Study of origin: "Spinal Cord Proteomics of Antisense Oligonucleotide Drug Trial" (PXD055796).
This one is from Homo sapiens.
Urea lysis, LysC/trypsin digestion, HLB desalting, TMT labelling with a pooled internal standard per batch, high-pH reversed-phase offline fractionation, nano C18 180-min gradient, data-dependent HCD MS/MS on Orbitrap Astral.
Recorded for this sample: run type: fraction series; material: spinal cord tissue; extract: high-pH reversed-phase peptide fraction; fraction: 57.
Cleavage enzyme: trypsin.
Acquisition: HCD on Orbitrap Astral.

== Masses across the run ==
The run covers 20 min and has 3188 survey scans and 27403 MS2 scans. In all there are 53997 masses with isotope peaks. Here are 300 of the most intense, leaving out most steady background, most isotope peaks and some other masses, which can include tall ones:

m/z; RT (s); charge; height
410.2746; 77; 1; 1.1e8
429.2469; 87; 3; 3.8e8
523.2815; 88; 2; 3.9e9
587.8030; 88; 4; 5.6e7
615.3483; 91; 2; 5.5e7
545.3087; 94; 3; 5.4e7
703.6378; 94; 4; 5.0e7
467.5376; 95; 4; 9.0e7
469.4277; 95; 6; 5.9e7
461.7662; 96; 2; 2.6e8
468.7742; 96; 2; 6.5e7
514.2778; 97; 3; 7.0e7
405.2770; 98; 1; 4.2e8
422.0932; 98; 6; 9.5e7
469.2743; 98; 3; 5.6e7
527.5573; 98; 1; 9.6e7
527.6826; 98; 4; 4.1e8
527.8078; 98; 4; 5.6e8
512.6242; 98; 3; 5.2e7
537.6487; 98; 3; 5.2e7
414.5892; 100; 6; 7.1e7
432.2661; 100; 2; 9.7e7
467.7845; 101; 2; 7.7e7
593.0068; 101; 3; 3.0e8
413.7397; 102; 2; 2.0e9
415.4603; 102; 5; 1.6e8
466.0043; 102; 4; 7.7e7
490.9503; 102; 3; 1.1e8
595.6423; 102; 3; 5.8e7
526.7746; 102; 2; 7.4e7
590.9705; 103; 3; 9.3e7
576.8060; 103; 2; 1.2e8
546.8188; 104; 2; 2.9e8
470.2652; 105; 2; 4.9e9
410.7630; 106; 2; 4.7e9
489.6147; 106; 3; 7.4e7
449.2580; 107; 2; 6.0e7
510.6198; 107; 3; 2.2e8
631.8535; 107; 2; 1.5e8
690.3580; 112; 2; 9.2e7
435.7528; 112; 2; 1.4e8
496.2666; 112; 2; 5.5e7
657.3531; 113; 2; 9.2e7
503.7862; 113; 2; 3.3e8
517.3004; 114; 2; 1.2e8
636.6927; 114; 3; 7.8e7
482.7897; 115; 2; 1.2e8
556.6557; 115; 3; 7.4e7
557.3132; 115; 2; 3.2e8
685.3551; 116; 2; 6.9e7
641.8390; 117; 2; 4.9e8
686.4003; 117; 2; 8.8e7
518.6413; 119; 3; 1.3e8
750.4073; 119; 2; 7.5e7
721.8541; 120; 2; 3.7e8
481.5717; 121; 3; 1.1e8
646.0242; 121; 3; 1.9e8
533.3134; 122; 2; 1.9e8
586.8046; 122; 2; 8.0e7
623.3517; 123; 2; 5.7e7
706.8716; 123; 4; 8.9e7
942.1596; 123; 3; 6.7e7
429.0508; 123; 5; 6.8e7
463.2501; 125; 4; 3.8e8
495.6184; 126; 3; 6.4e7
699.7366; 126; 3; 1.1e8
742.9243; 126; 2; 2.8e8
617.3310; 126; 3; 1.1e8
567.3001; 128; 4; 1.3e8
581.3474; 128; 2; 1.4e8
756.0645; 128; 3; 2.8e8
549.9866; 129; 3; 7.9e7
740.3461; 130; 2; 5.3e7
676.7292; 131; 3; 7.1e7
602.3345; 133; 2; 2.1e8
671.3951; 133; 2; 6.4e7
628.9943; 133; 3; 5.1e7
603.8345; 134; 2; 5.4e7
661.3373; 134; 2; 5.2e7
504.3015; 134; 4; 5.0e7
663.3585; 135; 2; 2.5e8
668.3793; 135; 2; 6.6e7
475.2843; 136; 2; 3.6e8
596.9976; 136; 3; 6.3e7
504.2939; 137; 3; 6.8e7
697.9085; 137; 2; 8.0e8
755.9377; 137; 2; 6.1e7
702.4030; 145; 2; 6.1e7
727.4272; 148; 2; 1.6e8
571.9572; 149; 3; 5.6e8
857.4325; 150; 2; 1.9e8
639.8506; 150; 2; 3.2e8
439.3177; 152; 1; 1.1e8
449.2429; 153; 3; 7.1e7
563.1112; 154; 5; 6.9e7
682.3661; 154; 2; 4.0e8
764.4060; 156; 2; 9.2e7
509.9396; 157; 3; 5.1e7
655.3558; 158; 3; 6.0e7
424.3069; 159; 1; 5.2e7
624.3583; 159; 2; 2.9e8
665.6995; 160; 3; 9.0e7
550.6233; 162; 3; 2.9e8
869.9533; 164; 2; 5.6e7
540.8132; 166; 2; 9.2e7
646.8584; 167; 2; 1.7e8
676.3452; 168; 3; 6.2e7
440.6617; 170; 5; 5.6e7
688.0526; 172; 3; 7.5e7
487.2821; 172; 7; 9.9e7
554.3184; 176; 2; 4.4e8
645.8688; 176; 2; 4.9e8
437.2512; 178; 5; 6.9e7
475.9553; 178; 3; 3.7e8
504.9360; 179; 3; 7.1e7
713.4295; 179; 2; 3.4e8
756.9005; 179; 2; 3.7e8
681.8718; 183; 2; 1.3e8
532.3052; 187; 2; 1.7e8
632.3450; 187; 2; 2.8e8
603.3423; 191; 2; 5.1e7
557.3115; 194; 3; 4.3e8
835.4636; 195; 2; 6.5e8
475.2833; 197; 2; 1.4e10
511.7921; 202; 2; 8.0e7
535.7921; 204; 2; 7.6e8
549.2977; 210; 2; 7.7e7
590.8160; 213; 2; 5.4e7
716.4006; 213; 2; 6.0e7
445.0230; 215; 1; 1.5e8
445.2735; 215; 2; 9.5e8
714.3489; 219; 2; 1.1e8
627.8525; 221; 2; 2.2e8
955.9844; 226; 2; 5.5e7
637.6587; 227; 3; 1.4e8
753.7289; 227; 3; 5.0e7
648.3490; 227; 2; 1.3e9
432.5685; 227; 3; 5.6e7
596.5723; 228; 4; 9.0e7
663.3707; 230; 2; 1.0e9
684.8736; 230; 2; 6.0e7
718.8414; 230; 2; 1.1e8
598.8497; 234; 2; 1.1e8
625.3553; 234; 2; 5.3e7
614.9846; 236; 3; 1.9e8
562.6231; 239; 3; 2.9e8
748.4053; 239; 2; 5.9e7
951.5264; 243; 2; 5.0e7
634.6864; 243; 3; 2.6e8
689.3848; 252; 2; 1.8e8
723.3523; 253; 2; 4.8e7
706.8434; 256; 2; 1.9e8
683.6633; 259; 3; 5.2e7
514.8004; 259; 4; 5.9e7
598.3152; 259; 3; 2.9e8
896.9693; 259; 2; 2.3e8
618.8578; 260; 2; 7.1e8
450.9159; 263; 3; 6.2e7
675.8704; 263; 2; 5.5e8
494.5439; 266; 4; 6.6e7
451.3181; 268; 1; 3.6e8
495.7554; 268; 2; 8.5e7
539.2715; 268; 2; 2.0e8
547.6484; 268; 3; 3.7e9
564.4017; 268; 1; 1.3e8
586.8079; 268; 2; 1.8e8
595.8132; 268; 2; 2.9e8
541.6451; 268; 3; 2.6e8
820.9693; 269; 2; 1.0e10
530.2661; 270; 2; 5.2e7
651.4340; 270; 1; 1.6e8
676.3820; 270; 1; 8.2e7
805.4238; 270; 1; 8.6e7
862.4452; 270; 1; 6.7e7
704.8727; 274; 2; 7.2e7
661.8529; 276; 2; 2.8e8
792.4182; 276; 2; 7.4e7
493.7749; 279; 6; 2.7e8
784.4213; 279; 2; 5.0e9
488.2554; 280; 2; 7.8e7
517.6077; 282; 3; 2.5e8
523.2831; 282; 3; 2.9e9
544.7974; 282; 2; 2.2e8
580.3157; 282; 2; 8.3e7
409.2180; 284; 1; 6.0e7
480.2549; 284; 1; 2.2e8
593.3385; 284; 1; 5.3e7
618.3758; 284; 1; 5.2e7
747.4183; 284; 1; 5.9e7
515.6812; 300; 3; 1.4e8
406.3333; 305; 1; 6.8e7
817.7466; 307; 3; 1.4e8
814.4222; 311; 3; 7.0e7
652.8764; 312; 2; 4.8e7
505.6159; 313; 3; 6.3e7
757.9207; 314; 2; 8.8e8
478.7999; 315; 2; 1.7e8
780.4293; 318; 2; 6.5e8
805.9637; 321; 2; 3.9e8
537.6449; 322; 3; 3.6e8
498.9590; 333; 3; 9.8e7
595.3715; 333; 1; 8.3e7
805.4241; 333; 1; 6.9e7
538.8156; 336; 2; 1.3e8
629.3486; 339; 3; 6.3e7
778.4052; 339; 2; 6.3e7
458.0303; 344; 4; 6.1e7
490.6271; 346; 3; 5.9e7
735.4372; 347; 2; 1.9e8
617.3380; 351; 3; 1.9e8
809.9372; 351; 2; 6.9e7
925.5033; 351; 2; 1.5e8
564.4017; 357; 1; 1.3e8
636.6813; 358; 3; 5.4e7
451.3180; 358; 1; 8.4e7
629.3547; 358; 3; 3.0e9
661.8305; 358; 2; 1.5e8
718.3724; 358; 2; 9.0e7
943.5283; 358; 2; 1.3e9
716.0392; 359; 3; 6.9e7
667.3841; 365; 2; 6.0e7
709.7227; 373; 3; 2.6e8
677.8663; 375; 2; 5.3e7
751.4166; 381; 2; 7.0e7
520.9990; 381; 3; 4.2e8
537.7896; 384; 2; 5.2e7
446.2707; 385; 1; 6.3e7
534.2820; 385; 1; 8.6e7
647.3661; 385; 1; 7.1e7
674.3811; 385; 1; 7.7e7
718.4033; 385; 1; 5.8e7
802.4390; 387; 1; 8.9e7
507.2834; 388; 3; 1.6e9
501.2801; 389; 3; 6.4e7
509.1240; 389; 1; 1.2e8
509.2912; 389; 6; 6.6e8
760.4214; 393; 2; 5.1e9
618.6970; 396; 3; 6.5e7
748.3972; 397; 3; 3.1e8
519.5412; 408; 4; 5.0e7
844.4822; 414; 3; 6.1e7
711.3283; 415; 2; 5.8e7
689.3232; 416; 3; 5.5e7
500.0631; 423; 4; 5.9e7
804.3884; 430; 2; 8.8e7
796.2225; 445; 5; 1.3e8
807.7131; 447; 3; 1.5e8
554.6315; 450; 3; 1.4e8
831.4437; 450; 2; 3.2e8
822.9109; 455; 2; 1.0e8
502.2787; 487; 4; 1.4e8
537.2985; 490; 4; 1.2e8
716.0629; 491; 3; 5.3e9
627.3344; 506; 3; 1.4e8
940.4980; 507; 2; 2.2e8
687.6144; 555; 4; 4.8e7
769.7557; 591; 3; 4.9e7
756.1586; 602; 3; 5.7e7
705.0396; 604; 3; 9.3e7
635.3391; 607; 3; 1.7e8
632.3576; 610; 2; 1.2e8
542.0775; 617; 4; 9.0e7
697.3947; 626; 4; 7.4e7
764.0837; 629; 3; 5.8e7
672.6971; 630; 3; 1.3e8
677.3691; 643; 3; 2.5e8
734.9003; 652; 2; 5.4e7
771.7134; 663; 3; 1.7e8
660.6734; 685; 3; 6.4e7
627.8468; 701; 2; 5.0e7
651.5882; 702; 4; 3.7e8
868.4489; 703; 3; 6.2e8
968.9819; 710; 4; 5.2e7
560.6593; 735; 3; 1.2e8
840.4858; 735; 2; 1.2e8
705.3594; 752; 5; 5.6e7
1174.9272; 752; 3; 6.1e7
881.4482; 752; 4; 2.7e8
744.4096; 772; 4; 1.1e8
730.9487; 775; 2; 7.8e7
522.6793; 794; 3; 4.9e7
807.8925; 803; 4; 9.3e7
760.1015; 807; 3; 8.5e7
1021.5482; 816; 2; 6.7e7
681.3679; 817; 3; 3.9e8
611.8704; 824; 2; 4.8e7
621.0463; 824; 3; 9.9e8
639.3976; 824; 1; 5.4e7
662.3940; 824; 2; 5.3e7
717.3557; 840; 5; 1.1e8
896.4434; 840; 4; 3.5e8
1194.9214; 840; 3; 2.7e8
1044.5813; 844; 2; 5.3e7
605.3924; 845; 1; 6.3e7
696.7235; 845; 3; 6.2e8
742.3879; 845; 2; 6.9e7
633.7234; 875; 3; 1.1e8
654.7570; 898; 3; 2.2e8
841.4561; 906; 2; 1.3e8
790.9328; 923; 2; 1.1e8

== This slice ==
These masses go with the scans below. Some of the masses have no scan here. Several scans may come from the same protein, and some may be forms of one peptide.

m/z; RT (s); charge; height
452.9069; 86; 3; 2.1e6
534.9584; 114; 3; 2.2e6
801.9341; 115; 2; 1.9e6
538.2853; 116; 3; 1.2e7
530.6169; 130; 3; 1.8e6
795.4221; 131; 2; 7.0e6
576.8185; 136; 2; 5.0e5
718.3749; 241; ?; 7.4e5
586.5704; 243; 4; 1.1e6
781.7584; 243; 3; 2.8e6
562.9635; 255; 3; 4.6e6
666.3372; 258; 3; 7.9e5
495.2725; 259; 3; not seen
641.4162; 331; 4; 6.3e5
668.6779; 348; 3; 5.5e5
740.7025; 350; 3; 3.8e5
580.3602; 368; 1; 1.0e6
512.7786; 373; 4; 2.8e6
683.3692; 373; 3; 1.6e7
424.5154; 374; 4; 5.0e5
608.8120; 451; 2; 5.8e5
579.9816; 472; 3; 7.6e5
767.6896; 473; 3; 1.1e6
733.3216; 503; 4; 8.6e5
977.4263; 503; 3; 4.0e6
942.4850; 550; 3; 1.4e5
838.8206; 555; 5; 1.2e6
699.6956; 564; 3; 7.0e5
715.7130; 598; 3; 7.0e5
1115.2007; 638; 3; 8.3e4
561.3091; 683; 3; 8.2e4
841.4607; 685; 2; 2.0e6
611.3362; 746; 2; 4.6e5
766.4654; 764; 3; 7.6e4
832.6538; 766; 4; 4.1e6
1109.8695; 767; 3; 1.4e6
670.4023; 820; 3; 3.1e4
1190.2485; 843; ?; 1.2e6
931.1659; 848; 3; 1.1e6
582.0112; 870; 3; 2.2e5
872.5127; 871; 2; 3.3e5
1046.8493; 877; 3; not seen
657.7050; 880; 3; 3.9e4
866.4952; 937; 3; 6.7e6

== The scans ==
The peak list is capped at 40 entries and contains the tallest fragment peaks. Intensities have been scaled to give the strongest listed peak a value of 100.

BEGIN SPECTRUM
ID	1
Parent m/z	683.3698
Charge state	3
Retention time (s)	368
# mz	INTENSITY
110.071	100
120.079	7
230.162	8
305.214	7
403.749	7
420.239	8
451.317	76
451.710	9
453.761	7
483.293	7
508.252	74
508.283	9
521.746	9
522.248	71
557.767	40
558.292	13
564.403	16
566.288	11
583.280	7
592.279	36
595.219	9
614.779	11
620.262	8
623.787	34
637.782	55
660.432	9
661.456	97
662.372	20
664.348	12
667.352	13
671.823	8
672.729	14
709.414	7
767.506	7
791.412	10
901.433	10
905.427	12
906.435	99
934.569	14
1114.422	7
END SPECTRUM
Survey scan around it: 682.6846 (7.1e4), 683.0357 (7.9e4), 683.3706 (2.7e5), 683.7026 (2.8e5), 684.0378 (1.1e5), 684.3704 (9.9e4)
Ions assigned: 110.071 (immonium H); 305.214 (intact tag); 420.239 (b1); 451.317 (y1); 522.248 (b6++); 557.767 (b7++); 564.403 (y2); 637.782 (b8++); 661.456 (y3); 662.372 (b3); 791.412 (b4); 906.435 (b5); 934.569 (y5)
ID: [TMTpro]-DLEEDHAC[Carbamidomethyl]IPIK[TMTpro]
Match confidence: confident

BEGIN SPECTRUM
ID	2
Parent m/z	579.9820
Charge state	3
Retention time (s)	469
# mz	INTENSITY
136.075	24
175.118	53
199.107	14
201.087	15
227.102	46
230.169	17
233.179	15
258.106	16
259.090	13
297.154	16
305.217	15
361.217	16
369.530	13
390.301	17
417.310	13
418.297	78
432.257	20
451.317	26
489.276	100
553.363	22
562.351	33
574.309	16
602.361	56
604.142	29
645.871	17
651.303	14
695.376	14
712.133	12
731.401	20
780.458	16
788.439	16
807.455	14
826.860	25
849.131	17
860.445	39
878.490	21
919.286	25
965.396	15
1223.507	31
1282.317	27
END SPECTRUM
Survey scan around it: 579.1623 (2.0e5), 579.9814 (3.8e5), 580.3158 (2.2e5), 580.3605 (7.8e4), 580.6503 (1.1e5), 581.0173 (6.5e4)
Ions assigned: 136.075 (immonium Y); 175.118 (y1); 199.107 (int(PE-CO)); 201.087 (int(EA)); 227.102 (int(PE)); 259.090 (int(EE)); 361.217 (y3); 390.301 (a1); 418.297 (b1); 432.257 (y4); 489.276 (y5); 553.363 (a2); 574.309 (parent-NH3+++); 602.361 (y6); 731.401 (y7); 807.455 (b4); 860.445 (y8); 878.490 (b5)
ID: [TMTpro]-LYPEAEEIGASVR
Match confidence: confident

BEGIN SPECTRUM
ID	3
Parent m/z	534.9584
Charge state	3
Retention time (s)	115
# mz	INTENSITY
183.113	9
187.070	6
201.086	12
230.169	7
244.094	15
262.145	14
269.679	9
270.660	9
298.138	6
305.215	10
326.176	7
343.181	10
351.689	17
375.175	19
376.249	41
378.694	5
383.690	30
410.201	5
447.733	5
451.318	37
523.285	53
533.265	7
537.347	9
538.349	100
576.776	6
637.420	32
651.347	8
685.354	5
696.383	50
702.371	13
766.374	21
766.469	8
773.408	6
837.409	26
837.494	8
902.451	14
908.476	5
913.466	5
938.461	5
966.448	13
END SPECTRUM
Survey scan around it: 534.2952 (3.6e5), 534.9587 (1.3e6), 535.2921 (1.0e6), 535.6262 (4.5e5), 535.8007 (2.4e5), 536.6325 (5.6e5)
Ions assigned: 187.070 (int(DA)); 201.086 (int(AE)); 244.094 (int(QD)); 269.679 (y2++); 305.215 (intact tag); 376.249 (b1); 451.318 (y1); 523.285 (b2); 538.349 (y2); 637.420 (y3); 651.347 (b3); 702.371 (b4-CH4SO); 766.374 (b4); 766.469 (y4); 773.408 (b5-CH4SO); 837.409 (b5); 837.494 (y5); 902.451 (b6-CH4SO); 938.461 (a6); 966.448 (b6)
ID: [TMTpro]-AM[Oxidation]QDAEVSK[TMTpro]
Match confidence: confident

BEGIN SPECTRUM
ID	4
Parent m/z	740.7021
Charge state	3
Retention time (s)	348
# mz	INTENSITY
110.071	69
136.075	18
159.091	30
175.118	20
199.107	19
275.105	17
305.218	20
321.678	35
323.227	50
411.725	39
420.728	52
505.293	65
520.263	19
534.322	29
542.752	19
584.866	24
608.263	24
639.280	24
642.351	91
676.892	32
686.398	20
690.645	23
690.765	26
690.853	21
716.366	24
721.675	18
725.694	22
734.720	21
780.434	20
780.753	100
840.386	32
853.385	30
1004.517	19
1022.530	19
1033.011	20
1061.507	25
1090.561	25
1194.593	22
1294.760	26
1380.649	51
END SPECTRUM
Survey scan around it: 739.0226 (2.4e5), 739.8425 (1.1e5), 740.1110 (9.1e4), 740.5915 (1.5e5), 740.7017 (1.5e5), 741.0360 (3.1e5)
Ions assigned: 110.071 (immonium H); 159.091 (immonium W); 175.118 (y1); 199.107 (int(PT)); 321.678 (b3++); 411.725 (b5-H2O++); 420.728 (b5++); 505.293 (b2); 642.351 (b3); 1004.517 (y8-H2O); 1022.530 (y8); 1380.649 (y11)
ID: [TMTpro]-AEHPTWGDEQLFQTTR
Match confidence: probable

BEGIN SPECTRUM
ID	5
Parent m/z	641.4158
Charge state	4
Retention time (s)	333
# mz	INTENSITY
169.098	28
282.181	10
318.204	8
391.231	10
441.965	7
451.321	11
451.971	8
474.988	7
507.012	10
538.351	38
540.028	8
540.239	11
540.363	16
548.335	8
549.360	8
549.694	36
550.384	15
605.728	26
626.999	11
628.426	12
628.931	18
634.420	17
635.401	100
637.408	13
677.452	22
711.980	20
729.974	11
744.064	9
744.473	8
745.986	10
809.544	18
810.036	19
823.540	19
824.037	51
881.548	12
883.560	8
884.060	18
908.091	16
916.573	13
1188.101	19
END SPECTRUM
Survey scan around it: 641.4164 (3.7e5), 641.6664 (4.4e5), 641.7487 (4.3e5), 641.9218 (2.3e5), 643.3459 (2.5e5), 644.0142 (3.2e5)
Ions assigned: 169.098 (int(PA)); 282.181 (int(PAL)); 318.204 (y3++); 391.231 (int(PPPV)); 451.321 (y1); 451.971 (b4+++); 538.351 (y2); 548.335 (y8-NH3++); 549.694 (b7+++); 605.728 (b9+++); 628.931 (b3++); 635.401 (y3); 677.452 (b4++); 824.037 (b7++); 908.091 (b9++); 916.573 (y6)
ID: [TMTpro]-SK[TMTpro]K[TMTpro]PPPVPALPSK[TMTpro]
Match confidence: confident

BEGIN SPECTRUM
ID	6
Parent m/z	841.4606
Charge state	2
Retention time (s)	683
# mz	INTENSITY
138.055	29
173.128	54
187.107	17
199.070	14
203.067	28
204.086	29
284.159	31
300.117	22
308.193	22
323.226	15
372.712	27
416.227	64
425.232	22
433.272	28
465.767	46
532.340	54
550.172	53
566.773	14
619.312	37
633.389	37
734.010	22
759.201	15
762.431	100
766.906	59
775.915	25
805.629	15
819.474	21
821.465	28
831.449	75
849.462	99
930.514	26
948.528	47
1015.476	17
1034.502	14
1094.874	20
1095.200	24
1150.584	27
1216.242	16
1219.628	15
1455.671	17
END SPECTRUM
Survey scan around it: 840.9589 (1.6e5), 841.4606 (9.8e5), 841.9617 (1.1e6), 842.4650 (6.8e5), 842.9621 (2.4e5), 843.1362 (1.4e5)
Ions assigned: 433.272 (b1); 532.340 (b2); 633.389 (b3); 762.431 (b4); 821.465 (a5); 831.449 (b5-H2O); 849.462 (b5); 930.514 (b6-H2O); 948.528 (b6); 1150.584 (b8)
ID: [TMTpro]-QVTESVSDSITVL
Match confidence: confident

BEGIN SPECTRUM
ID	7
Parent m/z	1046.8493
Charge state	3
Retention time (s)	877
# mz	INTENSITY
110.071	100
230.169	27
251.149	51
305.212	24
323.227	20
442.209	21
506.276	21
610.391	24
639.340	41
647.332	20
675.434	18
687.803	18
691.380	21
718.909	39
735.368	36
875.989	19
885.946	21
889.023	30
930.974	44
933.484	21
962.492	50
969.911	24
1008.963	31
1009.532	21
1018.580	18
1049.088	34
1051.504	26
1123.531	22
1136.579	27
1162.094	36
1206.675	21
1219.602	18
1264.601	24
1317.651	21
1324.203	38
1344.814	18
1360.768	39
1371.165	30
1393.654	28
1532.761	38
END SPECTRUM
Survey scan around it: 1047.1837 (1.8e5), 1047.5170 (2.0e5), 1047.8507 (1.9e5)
Ions assigned: 110.071 (immonium H); 305.212 (intact tag); 735.368 (b4); 962.492 (b6); 1008.963 (b15++); 1009.532 (y10); 1371.165 (b23++); 1532.761 (y15)
ID: [TMTpro]-SDPMVQC[Carbamidomethyl]IIEESGEHIIAGAGELHLE
Match confidence: possible

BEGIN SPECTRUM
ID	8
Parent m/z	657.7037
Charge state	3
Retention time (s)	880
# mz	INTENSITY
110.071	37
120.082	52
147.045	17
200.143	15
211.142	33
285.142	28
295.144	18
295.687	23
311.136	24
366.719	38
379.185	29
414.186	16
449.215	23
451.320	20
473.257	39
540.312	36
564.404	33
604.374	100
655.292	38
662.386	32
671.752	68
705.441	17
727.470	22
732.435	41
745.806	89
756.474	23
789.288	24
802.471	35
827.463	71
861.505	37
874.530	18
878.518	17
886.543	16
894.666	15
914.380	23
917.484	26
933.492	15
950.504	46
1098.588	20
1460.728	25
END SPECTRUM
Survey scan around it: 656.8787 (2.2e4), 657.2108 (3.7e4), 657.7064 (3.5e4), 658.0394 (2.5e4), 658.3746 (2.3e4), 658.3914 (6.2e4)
Ions assigned: 120.082 (immonium F); 451.320 (y1); 564.404 (y2); 604.374 (b2); 727.470 (y3); 732.435 (b3); 874.530 (y4); 933.492 (b5-NH3); 950.504 (b5)
ID: [TMTpro]-WLQAM[Oxidation]FFYLK[TMTpro]
Match confidence: confident

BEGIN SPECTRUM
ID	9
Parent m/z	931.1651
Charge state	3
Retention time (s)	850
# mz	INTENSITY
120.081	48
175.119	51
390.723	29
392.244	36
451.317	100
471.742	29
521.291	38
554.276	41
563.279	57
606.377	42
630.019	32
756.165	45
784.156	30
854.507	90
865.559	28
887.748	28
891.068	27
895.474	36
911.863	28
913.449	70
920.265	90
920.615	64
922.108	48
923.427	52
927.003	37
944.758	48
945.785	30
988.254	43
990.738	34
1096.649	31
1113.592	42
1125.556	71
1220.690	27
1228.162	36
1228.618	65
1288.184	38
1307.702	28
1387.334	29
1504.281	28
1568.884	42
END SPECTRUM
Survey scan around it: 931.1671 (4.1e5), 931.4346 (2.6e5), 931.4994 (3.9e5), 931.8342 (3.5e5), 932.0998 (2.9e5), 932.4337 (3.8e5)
Ions assigned: 175.119 (y1); 606.377 (b3); 854.507 (y8); 895.474 (b6); 1113.592 (y11); 1125.556 (b8); 1228.618 (y12)
ID: [TMTpro]-TLSSSDTELLVLN[Deamidated]GSDPVAEVAIR
Match confidence: probable

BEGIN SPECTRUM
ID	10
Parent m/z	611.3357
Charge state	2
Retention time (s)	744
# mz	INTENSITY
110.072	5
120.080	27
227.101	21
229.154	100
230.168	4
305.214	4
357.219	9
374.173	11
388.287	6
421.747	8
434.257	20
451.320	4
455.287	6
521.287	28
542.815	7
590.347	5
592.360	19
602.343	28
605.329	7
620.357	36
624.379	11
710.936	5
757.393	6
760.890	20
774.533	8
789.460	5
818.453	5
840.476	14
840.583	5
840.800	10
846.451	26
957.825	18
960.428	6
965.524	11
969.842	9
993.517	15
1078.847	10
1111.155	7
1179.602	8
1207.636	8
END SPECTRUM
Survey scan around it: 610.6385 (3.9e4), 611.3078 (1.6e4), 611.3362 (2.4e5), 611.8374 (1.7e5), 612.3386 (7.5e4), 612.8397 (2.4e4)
Ions assigned: 120.080 (immonium F); 227.101 (int(PE)); 229.154 (y2); 305.214 (intact tag); 374.173 (int(PEF)); 434.257 (b1); 521.287 (b2); 592.360 (a3); 620.357 (b3); 818.453 (a5); 846.451 (b5); 965.524 (a6); 993.517 (b6)
ID: [TMTpro]-ESVPEFPL
Match confidence: confident

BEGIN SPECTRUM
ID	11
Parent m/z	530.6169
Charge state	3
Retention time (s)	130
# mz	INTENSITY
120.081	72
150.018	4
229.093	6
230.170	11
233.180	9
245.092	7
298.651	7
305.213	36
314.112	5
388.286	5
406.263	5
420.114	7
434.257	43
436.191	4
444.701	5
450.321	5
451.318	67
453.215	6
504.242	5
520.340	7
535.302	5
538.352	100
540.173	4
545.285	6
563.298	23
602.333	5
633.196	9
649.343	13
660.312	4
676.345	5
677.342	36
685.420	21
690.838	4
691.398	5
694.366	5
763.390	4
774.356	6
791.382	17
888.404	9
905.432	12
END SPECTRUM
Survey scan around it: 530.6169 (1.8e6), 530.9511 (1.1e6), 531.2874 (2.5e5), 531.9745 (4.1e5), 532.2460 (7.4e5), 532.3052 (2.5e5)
Ions assigned: 120.081 (immonium F); 229.093 (int(NN)); 305.213 (intact tag); 406.263 (a1); 434.257 (b1); 451.318 (y1); 520.340 (y2-H2O); 535.302 (a2); 538.352 (y2); 545.285 (b2-H2O); 563.298 (b2); 649.343 (a3); 660.312 (b3-NH3); 677.342 (b3); 685.420 (y3); 763.390 (a4); 774.356 (b4-NH3); 791.382 (b4); 888.404 (b5-NH3); 905.432 (b5)
ID: [TMTpro]-EENNNFSK[TMTpro]
Match confidence: confident

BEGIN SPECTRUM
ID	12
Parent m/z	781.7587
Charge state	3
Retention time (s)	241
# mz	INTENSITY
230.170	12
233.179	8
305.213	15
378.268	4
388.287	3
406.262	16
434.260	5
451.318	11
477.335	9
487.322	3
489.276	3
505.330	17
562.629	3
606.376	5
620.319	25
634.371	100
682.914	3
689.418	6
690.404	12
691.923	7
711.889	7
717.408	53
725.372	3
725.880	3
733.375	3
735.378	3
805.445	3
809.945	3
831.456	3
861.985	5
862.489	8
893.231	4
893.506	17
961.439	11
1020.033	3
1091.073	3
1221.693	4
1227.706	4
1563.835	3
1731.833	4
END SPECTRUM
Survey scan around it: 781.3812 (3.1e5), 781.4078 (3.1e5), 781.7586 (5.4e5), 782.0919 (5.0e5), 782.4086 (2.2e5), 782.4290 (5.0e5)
Ions assigned: 305.213 (intact tag); 406.262 (a1); 434.260 (b1); 451.318 (y1); 620.319 (b3); 682.914 (y7-H2O++); 691.923 (y7++); 725.880 (b8++); 805.445 (y9-NH3++); 831.456 (int(PEDGK[TMTpro])); 862.489 (y10++); 893.506 (y5); 961.439 (b6)
ID: [TMTpro]-EADPEDGK[TMTpro]PVMDK[TMTpro]
Match confidence: probable

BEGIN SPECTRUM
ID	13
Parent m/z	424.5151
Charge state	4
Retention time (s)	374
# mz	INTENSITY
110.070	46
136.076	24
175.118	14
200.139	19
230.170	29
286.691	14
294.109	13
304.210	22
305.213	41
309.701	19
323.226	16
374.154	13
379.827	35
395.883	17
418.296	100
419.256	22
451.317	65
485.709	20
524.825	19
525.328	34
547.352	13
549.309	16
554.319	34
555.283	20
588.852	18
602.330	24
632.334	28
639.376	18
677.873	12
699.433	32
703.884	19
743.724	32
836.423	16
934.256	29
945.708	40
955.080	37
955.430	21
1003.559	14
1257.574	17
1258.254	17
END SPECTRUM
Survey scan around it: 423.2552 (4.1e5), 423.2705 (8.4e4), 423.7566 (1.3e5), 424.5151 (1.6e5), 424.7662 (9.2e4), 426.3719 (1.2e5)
Ions assigned: 110.070 (immonium H); 305.213 (intact tag); 418.296 (b1); 451.317 (y1); 524.825 (y6++); 588.852 (y7++); 639.376 (y8++); 699.433 (y3)
ID: [TMTpro]-ITQVLHFTK[TMTpro]
Match confidence: confident

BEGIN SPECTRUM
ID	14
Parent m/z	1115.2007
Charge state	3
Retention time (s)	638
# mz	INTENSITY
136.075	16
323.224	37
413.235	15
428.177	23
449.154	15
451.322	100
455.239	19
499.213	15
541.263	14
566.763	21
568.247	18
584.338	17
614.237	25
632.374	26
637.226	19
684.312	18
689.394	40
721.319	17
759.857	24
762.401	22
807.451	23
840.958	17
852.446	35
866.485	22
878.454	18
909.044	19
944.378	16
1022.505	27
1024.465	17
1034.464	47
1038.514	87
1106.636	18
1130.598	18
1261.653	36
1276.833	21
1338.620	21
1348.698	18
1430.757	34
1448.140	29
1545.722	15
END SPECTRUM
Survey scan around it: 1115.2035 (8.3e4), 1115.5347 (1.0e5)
Ions assigned: 136.075 (immonium Y); 428.177 (int(PSDQ)); 451.322 (y1); 499.213 (int(PSDQA)); 632.374 (b4); 689.394 (b5); 852.446 (b6); 1038.514 (b8)
ID: [TMTpro]-GGNVGYGEPSDQADVVMSM[Oxidation]TTDDFVK[TMTpro]
Match confidence: unlikely
Other possibilities: [TMTpro]-GGNVGYGEPSDQADVVM[Oxidation]SMTTDDFVK[TMTpro] (unlikely)

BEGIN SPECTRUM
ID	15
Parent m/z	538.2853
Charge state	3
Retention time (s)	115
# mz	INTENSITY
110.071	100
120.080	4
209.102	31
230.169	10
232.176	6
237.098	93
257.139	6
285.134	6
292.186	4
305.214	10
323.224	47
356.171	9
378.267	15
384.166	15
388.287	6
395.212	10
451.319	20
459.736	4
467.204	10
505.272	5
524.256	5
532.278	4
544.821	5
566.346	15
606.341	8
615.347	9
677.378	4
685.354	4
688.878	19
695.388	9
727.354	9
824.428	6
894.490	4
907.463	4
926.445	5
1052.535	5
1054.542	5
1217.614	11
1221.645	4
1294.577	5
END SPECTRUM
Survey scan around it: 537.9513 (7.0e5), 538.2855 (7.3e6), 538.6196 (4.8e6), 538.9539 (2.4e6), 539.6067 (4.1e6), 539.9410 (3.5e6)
Ions assigned: none
ID: unidentified

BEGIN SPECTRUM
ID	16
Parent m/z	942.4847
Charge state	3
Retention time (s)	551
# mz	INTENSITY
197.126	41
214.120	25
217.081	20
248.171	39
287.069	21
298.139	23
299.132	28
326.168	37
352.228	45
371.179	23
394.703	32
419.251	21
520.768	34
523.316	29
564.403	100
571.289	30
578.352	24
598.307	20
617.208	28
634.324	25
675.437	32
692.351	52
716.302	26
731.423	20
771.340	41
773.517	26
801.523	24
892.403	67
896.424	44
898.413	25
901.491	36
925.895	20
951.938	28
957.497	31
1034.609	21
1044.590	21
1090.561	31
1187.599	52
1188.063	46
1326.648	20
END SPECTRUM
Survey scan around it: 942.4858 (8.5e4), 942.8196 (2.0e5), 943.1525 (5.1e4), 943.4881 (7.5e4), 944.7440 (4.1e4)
Ions assigned: 564.403 (y2); 675.437 (y3-NH3); 692.351 (b5); 773.517 (y4-H2O); 957.497 (b8); 1034.609 (y6); 1187.599 (b10)
ID: [TMTpro]-DAGSGPPATEGSMDTLENVQLK[TMTpro]
Match confidence: possible

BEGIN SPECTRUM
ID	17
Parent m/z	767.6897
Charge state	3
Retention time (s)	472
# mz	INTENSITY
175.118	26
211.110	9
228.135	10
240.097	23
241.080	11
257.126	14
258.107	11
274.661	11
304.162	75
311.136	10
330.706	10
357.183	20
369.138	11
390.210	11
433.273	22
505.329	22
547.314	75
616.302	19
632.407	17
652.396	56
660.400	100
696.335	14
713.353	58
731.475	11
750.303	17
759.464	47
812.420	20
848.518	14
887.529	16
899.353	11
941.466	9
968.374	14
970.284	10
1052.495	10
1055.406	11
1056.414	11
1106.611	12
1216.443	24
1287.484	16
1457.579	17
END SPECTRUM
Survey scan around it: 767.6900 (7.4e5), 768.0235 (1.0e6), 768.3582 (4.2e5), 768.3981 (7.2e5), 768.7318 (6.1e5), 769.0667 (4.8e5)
Ions assigned: 175.118 (y1); 228.135 (int(NL)); 257.126 (int(QQ)); 304.162 (y2); 433.273 (b1); 547.314 (b2); 632.407 (a3); 660.400 (b3); 731.475 (a4); 750.303 (y6); 759.464 (b4); 887.529 (b5); 968.374 (y8); 1055.406 (y9); 1056.414 (y9 isotope)
ID: [TMTpro]-QNLVQQAC[Carbamidomethyl]SSMAEMDER
Match confidence: confident

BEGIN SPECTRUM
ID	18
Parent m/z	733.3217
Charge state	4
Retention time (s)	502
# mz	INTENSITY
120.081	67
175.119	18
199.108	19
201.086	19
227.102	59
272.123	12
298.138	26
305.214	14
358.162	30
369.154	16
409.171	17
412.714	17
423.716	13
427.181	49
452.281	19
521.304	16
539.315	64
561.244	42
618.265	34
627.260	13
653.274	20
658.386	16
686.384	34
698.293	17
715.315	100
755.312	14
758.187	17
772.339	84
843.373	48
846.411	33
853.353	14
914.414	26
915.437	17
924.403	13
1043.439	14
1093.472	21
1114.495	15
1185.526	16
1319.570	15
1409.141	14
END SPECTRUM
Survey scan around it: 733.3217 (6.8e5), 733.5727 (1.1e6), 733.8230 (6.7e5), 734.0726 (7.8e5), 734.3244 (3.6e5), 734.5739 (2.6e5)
Ions assigned: 120.081 (immonium F); 175.119 (y1); 199.108 (int(PE-CO)); 201.086 (int(EA)); 227.102 (int(PE)); 272.123 (y4-H2O++); 298.138 (int(PEA)); 305.214 (intact tag); 358.162 (y6++); 427.181 (int(EPEA)); 452.281 (b1); 521.304 (b2-H2O); 539.315 (b2); 561.244 (y4); 618.265 (y5); 627.260 (int(PEAEAE)); 653.274 (int(PEPEAE)); 658.386 (a3); 686.384 (b3); 698.293 (y6-NH3); 715.315 (y6); 755.312 (y7-NH3); 772.339 (y7); 843.373 (y8); 846.411 (b4); 914.414 (y9); 1093.472 (b6); 1114.495 (y11); 1185.526 (y12); 1319.570 (b8)
ID: [TMTpro]-FSFC[Carbamidomethyl]C[Carbamidomethyl]SPEPEAEAEAAAGPGPC[Carbamidomethyl]ER
Match confidence: confident

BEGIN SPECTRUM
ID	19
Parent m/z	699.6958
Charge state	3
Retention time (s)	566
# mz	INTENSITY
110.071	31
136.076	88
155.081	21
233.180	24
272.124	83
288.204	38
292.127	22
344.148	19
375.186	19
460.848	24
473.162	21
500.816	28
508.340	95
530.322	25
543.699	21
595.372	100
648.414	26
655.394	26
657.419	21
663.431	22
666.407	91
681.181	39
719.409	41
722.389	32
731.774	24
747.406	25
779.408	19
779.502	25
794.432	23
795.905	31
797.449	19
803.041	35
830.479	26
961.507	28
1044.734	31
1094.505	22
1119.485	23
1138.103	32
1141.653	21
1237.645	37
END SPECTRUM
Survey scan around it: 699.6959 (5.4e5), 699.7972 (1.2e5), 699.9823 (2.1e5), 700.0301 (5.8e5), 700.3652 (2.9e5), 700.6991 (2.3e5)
Ions assigned: 136.076 (immonium Y); 272.124 (b3); 473.162 (int(NQDD)); 508.340 (y2); 595.372 (y3); 666.407 (y4); 1119.485 (b10); 1141.653 (y8)
ID: GDVVNQDDLYQALASGK[TMTpro]
Match confidence: probable

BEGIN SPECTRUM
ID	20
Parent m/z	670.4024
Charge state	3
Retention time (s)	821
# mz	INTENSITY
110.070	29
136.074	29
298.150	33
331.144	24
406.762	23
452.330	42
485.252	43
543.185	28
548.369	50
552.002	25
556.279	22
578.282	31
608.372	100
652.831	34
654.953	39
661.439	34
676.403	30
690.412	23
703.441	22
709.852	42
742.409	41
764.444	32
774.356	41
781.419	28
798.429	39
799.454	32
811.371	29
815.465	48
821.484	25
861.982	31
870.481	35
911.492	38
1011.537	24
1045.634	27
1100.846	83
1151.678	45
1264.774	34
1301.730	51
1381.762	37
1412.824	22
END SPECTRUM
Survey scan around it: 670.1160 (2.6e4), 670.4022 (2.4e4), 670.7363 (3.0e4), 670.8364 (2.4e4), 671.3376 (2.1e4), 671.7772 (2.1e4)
Ions assigned: 110.070 (immonium H); 608.372 (b3); 1151.678 (y11); 1264.774 (y12)
ID: [TMTpro]-FGVHLPLNALGIIANR
Match confidence: possible

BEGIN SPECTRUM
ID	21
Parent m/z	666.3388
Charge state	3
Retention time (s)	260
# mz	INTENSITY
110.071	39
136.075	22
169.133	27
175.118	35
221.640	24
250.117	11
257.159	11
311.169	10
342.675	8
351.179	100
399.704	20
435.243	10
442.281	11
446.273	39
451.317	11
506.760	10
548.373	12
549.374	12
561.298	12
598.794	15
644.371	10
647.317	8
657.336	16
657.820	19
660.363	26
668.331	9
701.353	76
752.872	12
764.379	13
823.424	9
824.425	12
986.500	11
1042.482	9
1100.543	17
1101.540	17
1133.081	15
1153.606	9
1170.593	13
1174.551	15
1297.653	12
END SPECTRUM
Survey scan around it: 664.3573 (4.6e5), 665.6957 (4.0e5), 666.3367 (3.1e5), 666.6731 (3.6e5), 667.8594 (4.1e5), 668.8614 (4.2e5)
Ions assigned: 110.071 (immonium H); 136.075 (immonium Y); 175.118 (y1); 221.640 (b1++); 257.159 (y2-NH3); 311.169 (int(PVN)); 351.179 (b4++); 399.704 (b5++); 442.281 (b1); 446.273 (y4); 561.298 (y5); 660.363 (y6); 701.353 (b4); 823.424 (y7); 986.500 (y8); 1100.543 (y9); 1101.540 (y9 isotope)
ID: [TMTpro]-HSGDPVNYYVDTAVR
Match confidence: confident

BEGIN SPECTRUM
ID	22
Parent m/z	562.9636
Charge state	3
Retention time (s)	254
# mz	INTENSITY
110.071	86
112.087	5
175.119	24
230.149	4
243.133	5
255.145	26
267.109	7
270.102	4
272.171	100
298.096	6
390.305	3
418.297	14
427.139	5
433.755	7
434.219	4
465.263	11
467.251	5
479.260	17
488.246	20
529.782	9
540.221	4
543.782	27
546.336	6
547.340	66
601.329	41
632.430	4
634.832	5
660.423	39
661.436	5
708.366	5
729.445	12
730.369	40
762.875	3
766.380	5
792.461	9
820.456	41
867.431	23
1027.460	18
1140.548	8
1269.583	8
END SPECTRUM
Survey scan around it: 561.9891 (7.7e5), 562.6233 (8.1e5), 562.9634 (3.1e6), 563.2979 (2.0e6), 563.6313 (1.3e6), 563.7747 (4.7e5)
Ions assigned: 110.071 (immonium H); 112.087 (immonium R-NH3); 175.119 (y1); 243.133 (int(EI)); 255.145 (y2-NH3); 267.109 (int(HE)); 270.102 (int(C[Carbamidomethyl]H-CO)); 272.171 (y2); 298.096 (int(C[Carbamidomethyl]H)); 390.305 (a1); 418.297 (b1); 427.139 (int(C[Carbamidomethyl]HE)); 434.219 (y7++); 479.260 (b5++); 488.246 (y4); 540.221 (int(EIC[Carbamidomethyl]H)); 543.782 (b6++); 547.340 (b2); 601.329 (y5); 632.430 (a3); 634.832 (b8-H2O++); 660.423 (b3); 708.366 (b9++); 730.369 (y6); 792.461 (a4); 820.456 (b4); 867.431 (y7); 1027.460 (y8); 1140.548 (y9); 1269.583 (y10)
ID: [TMTpro]-LEIC[Carbamidomethyl]HEISEPR
Match confidence: confident

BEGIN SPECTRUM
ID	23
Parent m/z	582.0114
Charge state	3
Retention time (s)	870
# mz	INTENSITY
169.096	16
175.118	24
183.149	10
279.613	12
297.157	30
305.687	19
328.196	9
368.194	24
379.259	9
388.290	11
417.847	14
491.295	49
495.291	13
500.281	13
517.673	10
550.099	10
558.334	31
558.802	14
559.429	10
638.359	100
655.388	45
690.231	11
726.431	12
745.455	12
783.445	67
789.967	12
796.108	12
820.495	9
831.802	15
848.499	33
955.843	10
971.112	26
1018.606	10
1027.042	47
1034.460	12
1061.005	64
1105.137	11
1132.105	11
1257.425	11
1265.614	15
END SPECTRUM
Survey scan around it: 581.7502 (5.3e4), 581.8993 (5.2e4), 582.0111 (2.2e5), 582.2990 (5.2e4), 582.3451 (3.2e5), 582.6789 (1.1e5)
Ions assigned: 169.096 (int(AP)); 175.118 (y1); 297.157 (int(GAPA)); 328.196 (y7++); 368.194 (int(PAGAA)); 491.295 (b1); 558.334 (y6); 638.359 (b2); 655.388 (y7); 726.431 (y8); 783.445 (y9); 848.499 (b4); 1018.606 (b6)
ID: [TMTpro]-WFPLLGAPAGAALR
Match confidence: confident

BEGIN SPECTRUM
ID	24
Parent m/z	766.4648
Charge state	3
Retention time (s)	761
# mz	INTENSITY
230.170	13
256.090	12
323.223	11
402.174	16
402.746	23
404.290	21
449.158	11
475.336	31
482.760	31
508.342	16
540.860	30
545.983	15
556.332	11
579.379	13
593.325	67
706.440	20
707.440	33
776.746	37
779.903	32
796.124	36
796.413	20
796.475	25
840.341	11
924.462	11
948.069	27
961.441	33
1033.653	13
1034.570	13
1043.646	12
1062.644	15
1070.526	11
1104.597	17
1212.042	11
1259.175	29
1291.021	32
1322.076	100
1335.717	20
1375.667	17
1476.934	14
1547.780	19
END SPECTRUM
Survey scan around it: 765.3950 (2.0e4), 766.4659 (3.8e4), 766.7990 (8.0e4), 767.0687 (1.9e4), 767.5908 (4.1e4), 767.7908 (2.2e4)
Ions assigned: 404.290 (b1); 475.336 (b3++); 508.342 (y2); 540.860 (b4++); 706.440 (y4); 796.475 (b8++); 1104.597 (y7); 1476.934 (b7)
ID: [TMTpro]-VK[TMTpro]IMLPWDPTGK[TMTpro]
Match confidence: confident

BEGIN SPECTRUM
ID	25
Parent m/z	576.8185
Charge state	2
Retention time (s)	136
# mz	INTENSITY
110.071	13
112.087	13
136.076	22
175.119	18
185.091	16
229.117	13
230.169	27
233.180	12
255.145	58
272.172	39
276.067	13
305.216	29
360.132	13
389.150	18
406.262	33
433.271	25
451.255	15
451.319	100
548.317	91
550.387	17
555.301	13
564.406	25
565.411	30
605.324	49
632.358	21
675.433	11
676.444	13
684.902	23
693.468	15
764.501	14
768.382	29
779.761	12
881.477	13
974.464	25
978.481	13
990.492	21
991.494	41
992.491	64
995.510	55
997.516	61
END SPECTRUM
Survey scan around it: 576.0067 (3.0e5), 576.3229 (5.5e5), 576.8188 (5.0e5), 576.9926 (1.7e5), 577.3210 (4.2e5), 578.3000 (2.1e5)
Ions assigned: 112.087 (immonium R-NH3); 136.076 (immonium Y); 175.119 (y1); 255.145 (y2-NH3); 272.172 (y2); 305.216 (intact tag); 433.271 (b1); 548.317 (y4); 605.324 (b3); 768.382 (b4); 881.477 (b5)
ID: [TMTpro]-QGDYIPR
Match confidence: confident

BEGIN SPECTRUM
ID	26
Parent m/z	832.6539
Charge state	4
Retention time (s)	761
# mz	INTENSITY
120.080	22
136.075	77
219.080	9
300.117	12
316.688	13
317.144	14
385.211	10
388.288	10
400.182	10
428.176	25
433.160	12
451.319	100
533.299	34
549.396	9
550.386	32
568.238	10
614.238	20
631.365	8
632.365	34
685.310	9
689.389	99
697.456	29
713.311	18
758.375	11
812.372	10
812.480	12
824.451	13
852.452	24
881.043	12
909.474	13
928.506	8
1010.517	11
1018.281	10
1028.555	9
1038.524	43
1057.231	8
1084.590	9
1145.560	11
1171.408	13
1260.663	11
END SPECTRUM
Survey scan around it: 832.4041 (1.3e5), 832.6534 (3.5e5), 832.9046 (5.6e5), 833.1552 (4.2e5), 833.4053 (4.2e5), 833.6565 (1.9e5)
Ions assigned: 120.080 (immonium F); 136.075 (immonium Y); 219.080 (int(MS)); 300.117 (int(PSD)); 385.211 (int(ADVV)); 428.176 (int(PSDQ)); 451.319 (y1); 533.299 (b3); 550.386 (y2); 614.238 (int(PSDQAD)); 632.365 (b4); 689.389 (b5); 697.456 (y3); 812.480 (y4); 824.451 (a6); 852.452 (b6); 909.474 (b7); 1010.517 (a8); 1028.555 (y6); 1038.524 (b8); 1145.560 (y18++)
ID: [TMTpro]-GGNVGYGEPSDQADVVMSMTTDDFVK[TMTpro]
Match confidence: probable

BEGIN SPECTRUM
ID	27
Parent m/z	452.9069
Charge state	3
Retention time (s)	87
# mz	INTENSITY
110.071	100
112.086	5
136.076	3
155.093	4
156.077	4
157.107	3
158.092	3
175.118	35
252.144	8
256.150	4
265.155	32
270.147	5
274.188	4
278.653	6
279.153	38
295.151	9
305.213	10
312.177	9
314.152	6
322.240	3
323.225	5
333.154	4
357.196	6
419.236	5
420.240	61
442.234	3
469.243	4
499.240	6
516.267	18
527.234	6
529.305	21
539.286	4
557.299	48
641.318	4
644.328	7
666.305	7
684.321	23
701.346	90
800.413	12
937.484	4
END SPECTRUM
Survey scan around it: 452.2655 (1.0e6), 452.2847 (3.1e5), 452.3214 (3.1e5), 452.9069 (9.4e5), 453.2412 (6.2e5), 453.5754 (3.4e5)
Ions assigned: 110.071 (immonium H); 112.086 (immonium R-NH3); 157.107 (y1-H2O); 158.092 (y1-NH3); 175.118 (y1); 270.147 (b2-H2O++); 279.153 (b2++); 295.151 (y2-NH3); 305.213 (intact tag); 312.177 (y2); 314.152 (y5-NH3++); 333.154 (int(QGF)); 357.196 (b4++); 420.240 (b1); 469.243 (y8++); 499.240 (y4-NH3); 516.267 (y4); 529.305 (a2); 539.286 (b2-H2O); 557.299 (b2); 644.328 (y5); 684.321 (y6-NH3); 701.346 (y6); 800.413 (y7)
ID: [TMTpro]-DHVGQGFHR
Match confidence: confident

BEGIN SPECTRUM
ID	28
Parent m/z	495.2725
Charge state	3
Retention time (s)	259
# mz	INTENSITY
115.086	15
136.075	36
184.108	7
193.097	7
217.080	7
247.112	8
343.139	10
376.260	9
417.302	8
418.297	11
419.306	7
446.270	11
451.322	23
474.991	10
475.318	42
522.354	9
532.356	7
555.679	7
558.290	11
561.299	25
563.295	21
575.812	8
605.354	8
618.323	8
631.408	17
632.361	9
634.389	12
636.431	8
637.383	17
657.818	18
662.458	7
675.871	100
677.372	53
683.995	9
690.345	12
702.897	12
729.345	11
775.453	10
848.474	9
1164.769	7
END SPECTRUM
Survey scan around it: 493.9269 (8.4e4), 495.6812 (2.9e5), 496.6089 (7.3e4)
Ions assigned: 136.075 (immonium Y); 446.270 (y4); 475.318 (b2); 561.299 (y5); 631.408 (b4); 690.345 (y6)
ID: [TMTpro]-AVVGYEDGTIR
Match confidence: confident

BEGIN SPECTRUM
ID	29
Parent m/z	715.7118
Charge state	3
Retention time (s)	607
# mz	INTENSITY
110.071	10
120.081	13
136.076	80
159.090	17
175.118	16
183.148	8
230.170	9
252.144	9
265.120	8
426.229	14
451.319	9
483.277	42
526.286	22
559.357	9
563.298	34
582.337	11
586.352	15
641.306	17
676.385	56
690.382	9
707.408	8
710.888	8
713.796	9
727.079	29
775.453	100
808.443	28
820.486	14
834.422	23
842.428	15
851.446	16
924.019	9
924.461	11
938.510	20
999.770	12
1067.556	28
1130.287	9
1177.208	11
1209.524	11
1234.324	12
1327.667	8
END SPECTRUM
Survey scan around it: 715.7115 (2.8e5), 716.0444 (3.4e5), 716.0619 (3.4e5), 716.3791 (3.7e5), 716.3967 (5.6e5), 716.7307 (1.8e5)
Ions assigned: 110.071 (immonium H); 136.076 (immonium Y); 175.118 (y1); 426.229 (y7++); 526.286 (y4); 563.298 (b2); 641.306 (y5); 676.385 (b3); 775.453 (b4); 834.422 (y7-NH3); 851.446 (y7); 938.510 (b5); 1067.556 (b6)
ID: [TMTpro]-EELVYELNPLDHR[Deamidated]GR
Match confidence: probable

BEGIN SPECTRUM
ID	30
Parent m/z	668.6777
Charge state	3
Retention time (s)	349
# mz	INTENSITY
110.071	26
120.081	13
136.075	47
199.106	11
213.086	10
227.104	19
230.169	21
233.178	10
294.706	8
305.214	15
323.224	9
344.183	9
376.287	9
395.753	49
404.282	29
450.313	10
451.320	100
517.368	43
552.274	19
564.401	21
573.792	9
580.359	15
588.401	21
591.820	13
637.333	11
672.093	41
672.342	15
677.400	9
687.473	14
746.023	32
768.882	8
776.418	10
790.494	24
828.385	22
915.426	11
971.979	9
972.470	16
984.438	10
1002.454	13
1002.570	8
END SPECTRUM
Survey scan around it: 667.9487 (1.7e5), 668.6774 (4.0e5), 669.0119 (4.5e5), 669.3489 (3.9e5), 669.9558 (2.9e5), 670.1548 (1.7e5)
Ions assigned: 120.081 (immonium F); 305.214 (intact tag); 395.753 (y4++); 451.320 (y1); 552.274 (b2); 564.401 (y2); 790.494 (y4); 828.385 (b4); 915.426 (b5); 984.438 (b6-H2O); 1002.454 (b6); 1002.570 (y6)
ID: [TMTpro]-SC[Carbamidomethyl]FESSPDPELK[TMTpro]
Match confidence: confident

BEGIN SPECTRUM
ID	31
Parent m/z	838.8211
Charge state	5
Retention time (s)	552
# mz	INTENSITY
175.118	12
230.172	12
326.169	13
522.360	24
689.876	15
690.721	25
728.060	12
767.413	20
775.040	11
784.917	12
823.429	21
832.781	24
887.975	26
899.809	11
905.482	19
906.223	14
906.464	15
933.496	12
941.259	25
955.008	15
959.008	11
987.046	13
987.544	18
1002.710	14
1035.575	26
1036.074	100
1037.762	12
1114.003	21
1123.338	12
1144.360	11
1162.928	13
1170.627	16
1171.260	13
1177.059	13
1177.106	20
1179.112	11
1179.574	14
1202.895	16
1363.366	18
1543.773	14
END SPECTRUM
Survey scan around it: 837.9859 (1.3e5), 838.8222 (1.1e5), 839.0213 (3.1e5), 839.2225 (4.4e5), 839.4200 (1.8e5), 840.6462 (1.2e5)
Ions assigned: 522.360 (y2); 689.876 (b7++); 784.917 (y12++); 887.975 (b11++); 1035.575 (y7-H2O); 1179.112 (b17-H2O++)
ID: [TMTpro]-K[TMTpro]PADDQDPIDALSGDLDSC[Carbamidomethyl]PSTTETSQNTAK[TMTpro]
Match confidence: possible

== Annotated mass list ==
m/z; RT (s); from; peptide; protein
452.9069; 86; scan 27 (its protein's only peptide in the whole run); [TMTpro]-DHVGQGFHR; SPATA20 (rests on one peptide)
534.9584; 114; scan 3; [TMTpro]-AM[Oxidation]QDAEVSK[TMTpro]; HSPA9
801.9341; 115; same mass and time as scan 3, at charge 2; [TMTpro]-AM[Oxidation]QDAEVSK[TMTpro]; HSPA9
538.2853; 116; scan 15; unknown; -
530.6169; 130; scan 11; [TMTpro]-EENNNFSK[TMTpro]; STMN1 (or a close relative)
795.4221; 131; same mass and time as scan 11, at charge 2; [TMTpro]-EENNNFSK[TMTpro]; STMN1 (or a close relative)
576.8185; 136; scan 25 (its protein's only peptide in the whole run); [TMTpro]-QGDYIPR; ACAD10 (rests on one peptide)
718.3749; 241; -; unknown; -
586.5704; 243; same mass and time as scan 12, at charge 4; [TMTpro]-EADPEDGK[TMTpro]PVMDK[TMTpro]; CAST
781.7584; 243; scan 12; [TMTpro]-EADPEDGK[TMTpro]PVMDK[TMTpro]; CAST
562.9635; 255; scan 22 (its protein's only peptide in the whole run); [TMTpro]-LEIC[Carbamidomethyl]HEISEPR; STON2 (rests on one peptide)
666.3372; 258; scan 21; [TMTpro]-HSGDPVNYYVDTAVR; RPS3
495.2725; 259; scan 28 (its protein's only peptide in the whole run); [TMTpro]-AVVGYEDGTIR; AAMP (rests on one peptide)
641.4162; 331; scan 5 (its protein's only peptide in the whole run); [TMTpro]-SK[TMTpro]K[TMTpro]PPPVPALPSK[TMTpro]; TRIM25 (rests on one peptide)
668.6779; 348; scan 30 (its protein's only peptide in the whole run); [TMTpro]-SC[Carbamidomethyl]FESSPDPELK[TMTpro]; SRRM2 (rests on one peptide)
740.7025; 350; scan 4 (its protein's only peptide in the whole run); [TMTpro]-AEHPTWGDEQLFQTTR; PTGS1 (rests on one peptide)
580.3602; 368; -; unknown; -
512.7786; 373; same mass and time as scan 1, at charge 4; [TMTpro]-DLEEDHAC[Carbamidomethyl]IPIK[TMTpro]; EEF2
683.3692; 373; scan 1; [TMTpro]-DLEEDHAC[Carbamidomethyl]IPIK[TMTpro]; EEF2
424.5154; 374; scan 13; [TMTpro]-ITQVLHFTK[TMTpro]; C4A (or a close relative)
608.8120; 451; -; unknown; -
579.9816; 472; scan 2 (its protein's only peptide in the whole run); [TMTpro]-LYPEAEEIGASVR; RUFY2 (rests on one peptide)
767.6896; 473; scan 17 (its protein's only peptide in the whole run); [TMTpro]-QNLVQQAC[Carbamidomethyl]SSMAEMDER; LRSAM1 (rests on one peptide)
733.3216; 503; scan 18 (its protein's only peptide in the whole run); [TMTpro]-FSFC[Carbamidomethyl]C[Carbamidomethyl]SPEPEAEAEAAAGPGPC[Carbamidomethyl]ER; SQSTM1 (rests on one peptide)
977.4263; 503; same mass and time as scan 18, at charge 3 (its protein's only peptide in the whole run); [TMTpro]-FSFC[Carbamidomethyl]C[Carbamidomethyl]SPEPEAEAEAAAGPGPC[Carbamidomethyl]ER; SQSTM1 (rests on one peptide)
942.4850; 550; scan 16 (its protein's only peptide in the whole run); [TMTpro]-DAGSGPPATEGSMDTLENVQLK[TMTpro] (uncertain); TSPYL5, if the peptide is right (rests on one peptide)
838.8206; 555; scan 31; [TMTpro]-K[TMTpro]PADDQDPIDALSGDLDSC[Carbamidomethyl]PSTTETSQNTAK[TMTpro] (uncertain); CAST, if the peptide is right
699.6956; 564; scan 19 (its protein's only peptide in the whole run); GDVVNQDDLYQALASGK[TMTpro]; GRHPR (rests on one peptide)
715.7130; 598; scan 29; [TMTpro]-EELVYELNPLDHR[Deamidated]GR; C4A (or a close relative)
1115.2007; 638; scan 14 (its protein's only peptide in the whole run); [TMTpro]-GGNVGYGEPSDQADVVMSM[Oxidation]TTDDFVK[TMTpro] (only a guess); HSDL2, if the peptide is right (rests on one peptide)
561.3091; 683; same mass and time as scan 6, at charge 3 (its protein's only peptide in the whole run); [TMTpro]-QVTESVSDSITVL; CUTA (rests on one peptide)
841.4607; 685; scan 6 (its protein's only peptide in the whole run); [TMTpro]-QVTESVSDSITVL; CUTA (rests on one peptide)
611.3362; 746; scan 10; [TMTpro]-ESVPEFPL; STMN1
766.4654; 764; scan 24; [TMTpro]-VK[TMTpro]IMLPWDPTGK[TMTpro]; RPS3
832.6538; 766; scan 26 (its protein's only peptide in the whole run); [TMTpro]-GGNVGYGEPSDQADVVMSMTTDDFVK[TMTpro]; HSDL2 (rests on one peptide)
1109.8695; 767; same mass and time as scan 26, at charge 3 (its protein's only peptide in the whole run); [TMTpro]-GGNVGYGEPSDQADVVMSMTTDDFVK[TMTpro]; HSDL2 (rests on one peptide)
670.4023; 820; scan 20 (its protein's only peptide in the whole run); [TMTpro]-FGVHLPLNALGIIANR (only a guess); HYAL3, if the peptide is right (rests on one peptide)
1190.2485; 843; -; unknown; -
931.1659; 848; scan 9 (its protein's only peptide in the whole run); [TMTpro]-TLSSSDTELLVLN[Deamidated]GSDPVAEVAIR; C2CD2 (rests on one peptide)
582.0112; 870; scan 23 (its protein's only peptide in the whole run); [TMTpro]-WFPLLGAPAGAALR; RASAL3 (rests on one peptide)
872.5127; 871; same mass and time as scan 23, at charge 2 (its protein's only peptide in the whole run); [TMTpro]-WFPLLGAPAGAALR; RASAL3 (rests on one peptide)
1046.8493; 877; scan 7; [TMTpro]-SDPMVQC[Carbamidomethyl]IIEESGEHIIAGAGELHLE (uncertain); EEF2, if the peptide is right
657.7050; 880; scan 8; [TMTpro]-WLQAM[Oxidation]FFYLK[TMTpro]; AGL
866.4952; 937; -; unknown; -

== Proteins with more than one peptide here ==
- Scans 10 and 11: 2 peptides of Stathmin (STMN1, P16949). These scans cover residues 30-37 and 88-95 of its 149 residues. 1 of the peptides could also come from a close relative.
- Scans 13 and 29: 2 peptides of Complement C4-A (C4A, P0C0L4). These scans cover residues 942-956 and 1647-1655 of its 1744 residues. Each could also come from a close relative.
- Scans 21 and 24: 2 peptides of Small ribosomal subunit protein uS3 (RPS3, P23396). These scans cover residues 159-173 and 186-197 of its 243 residues.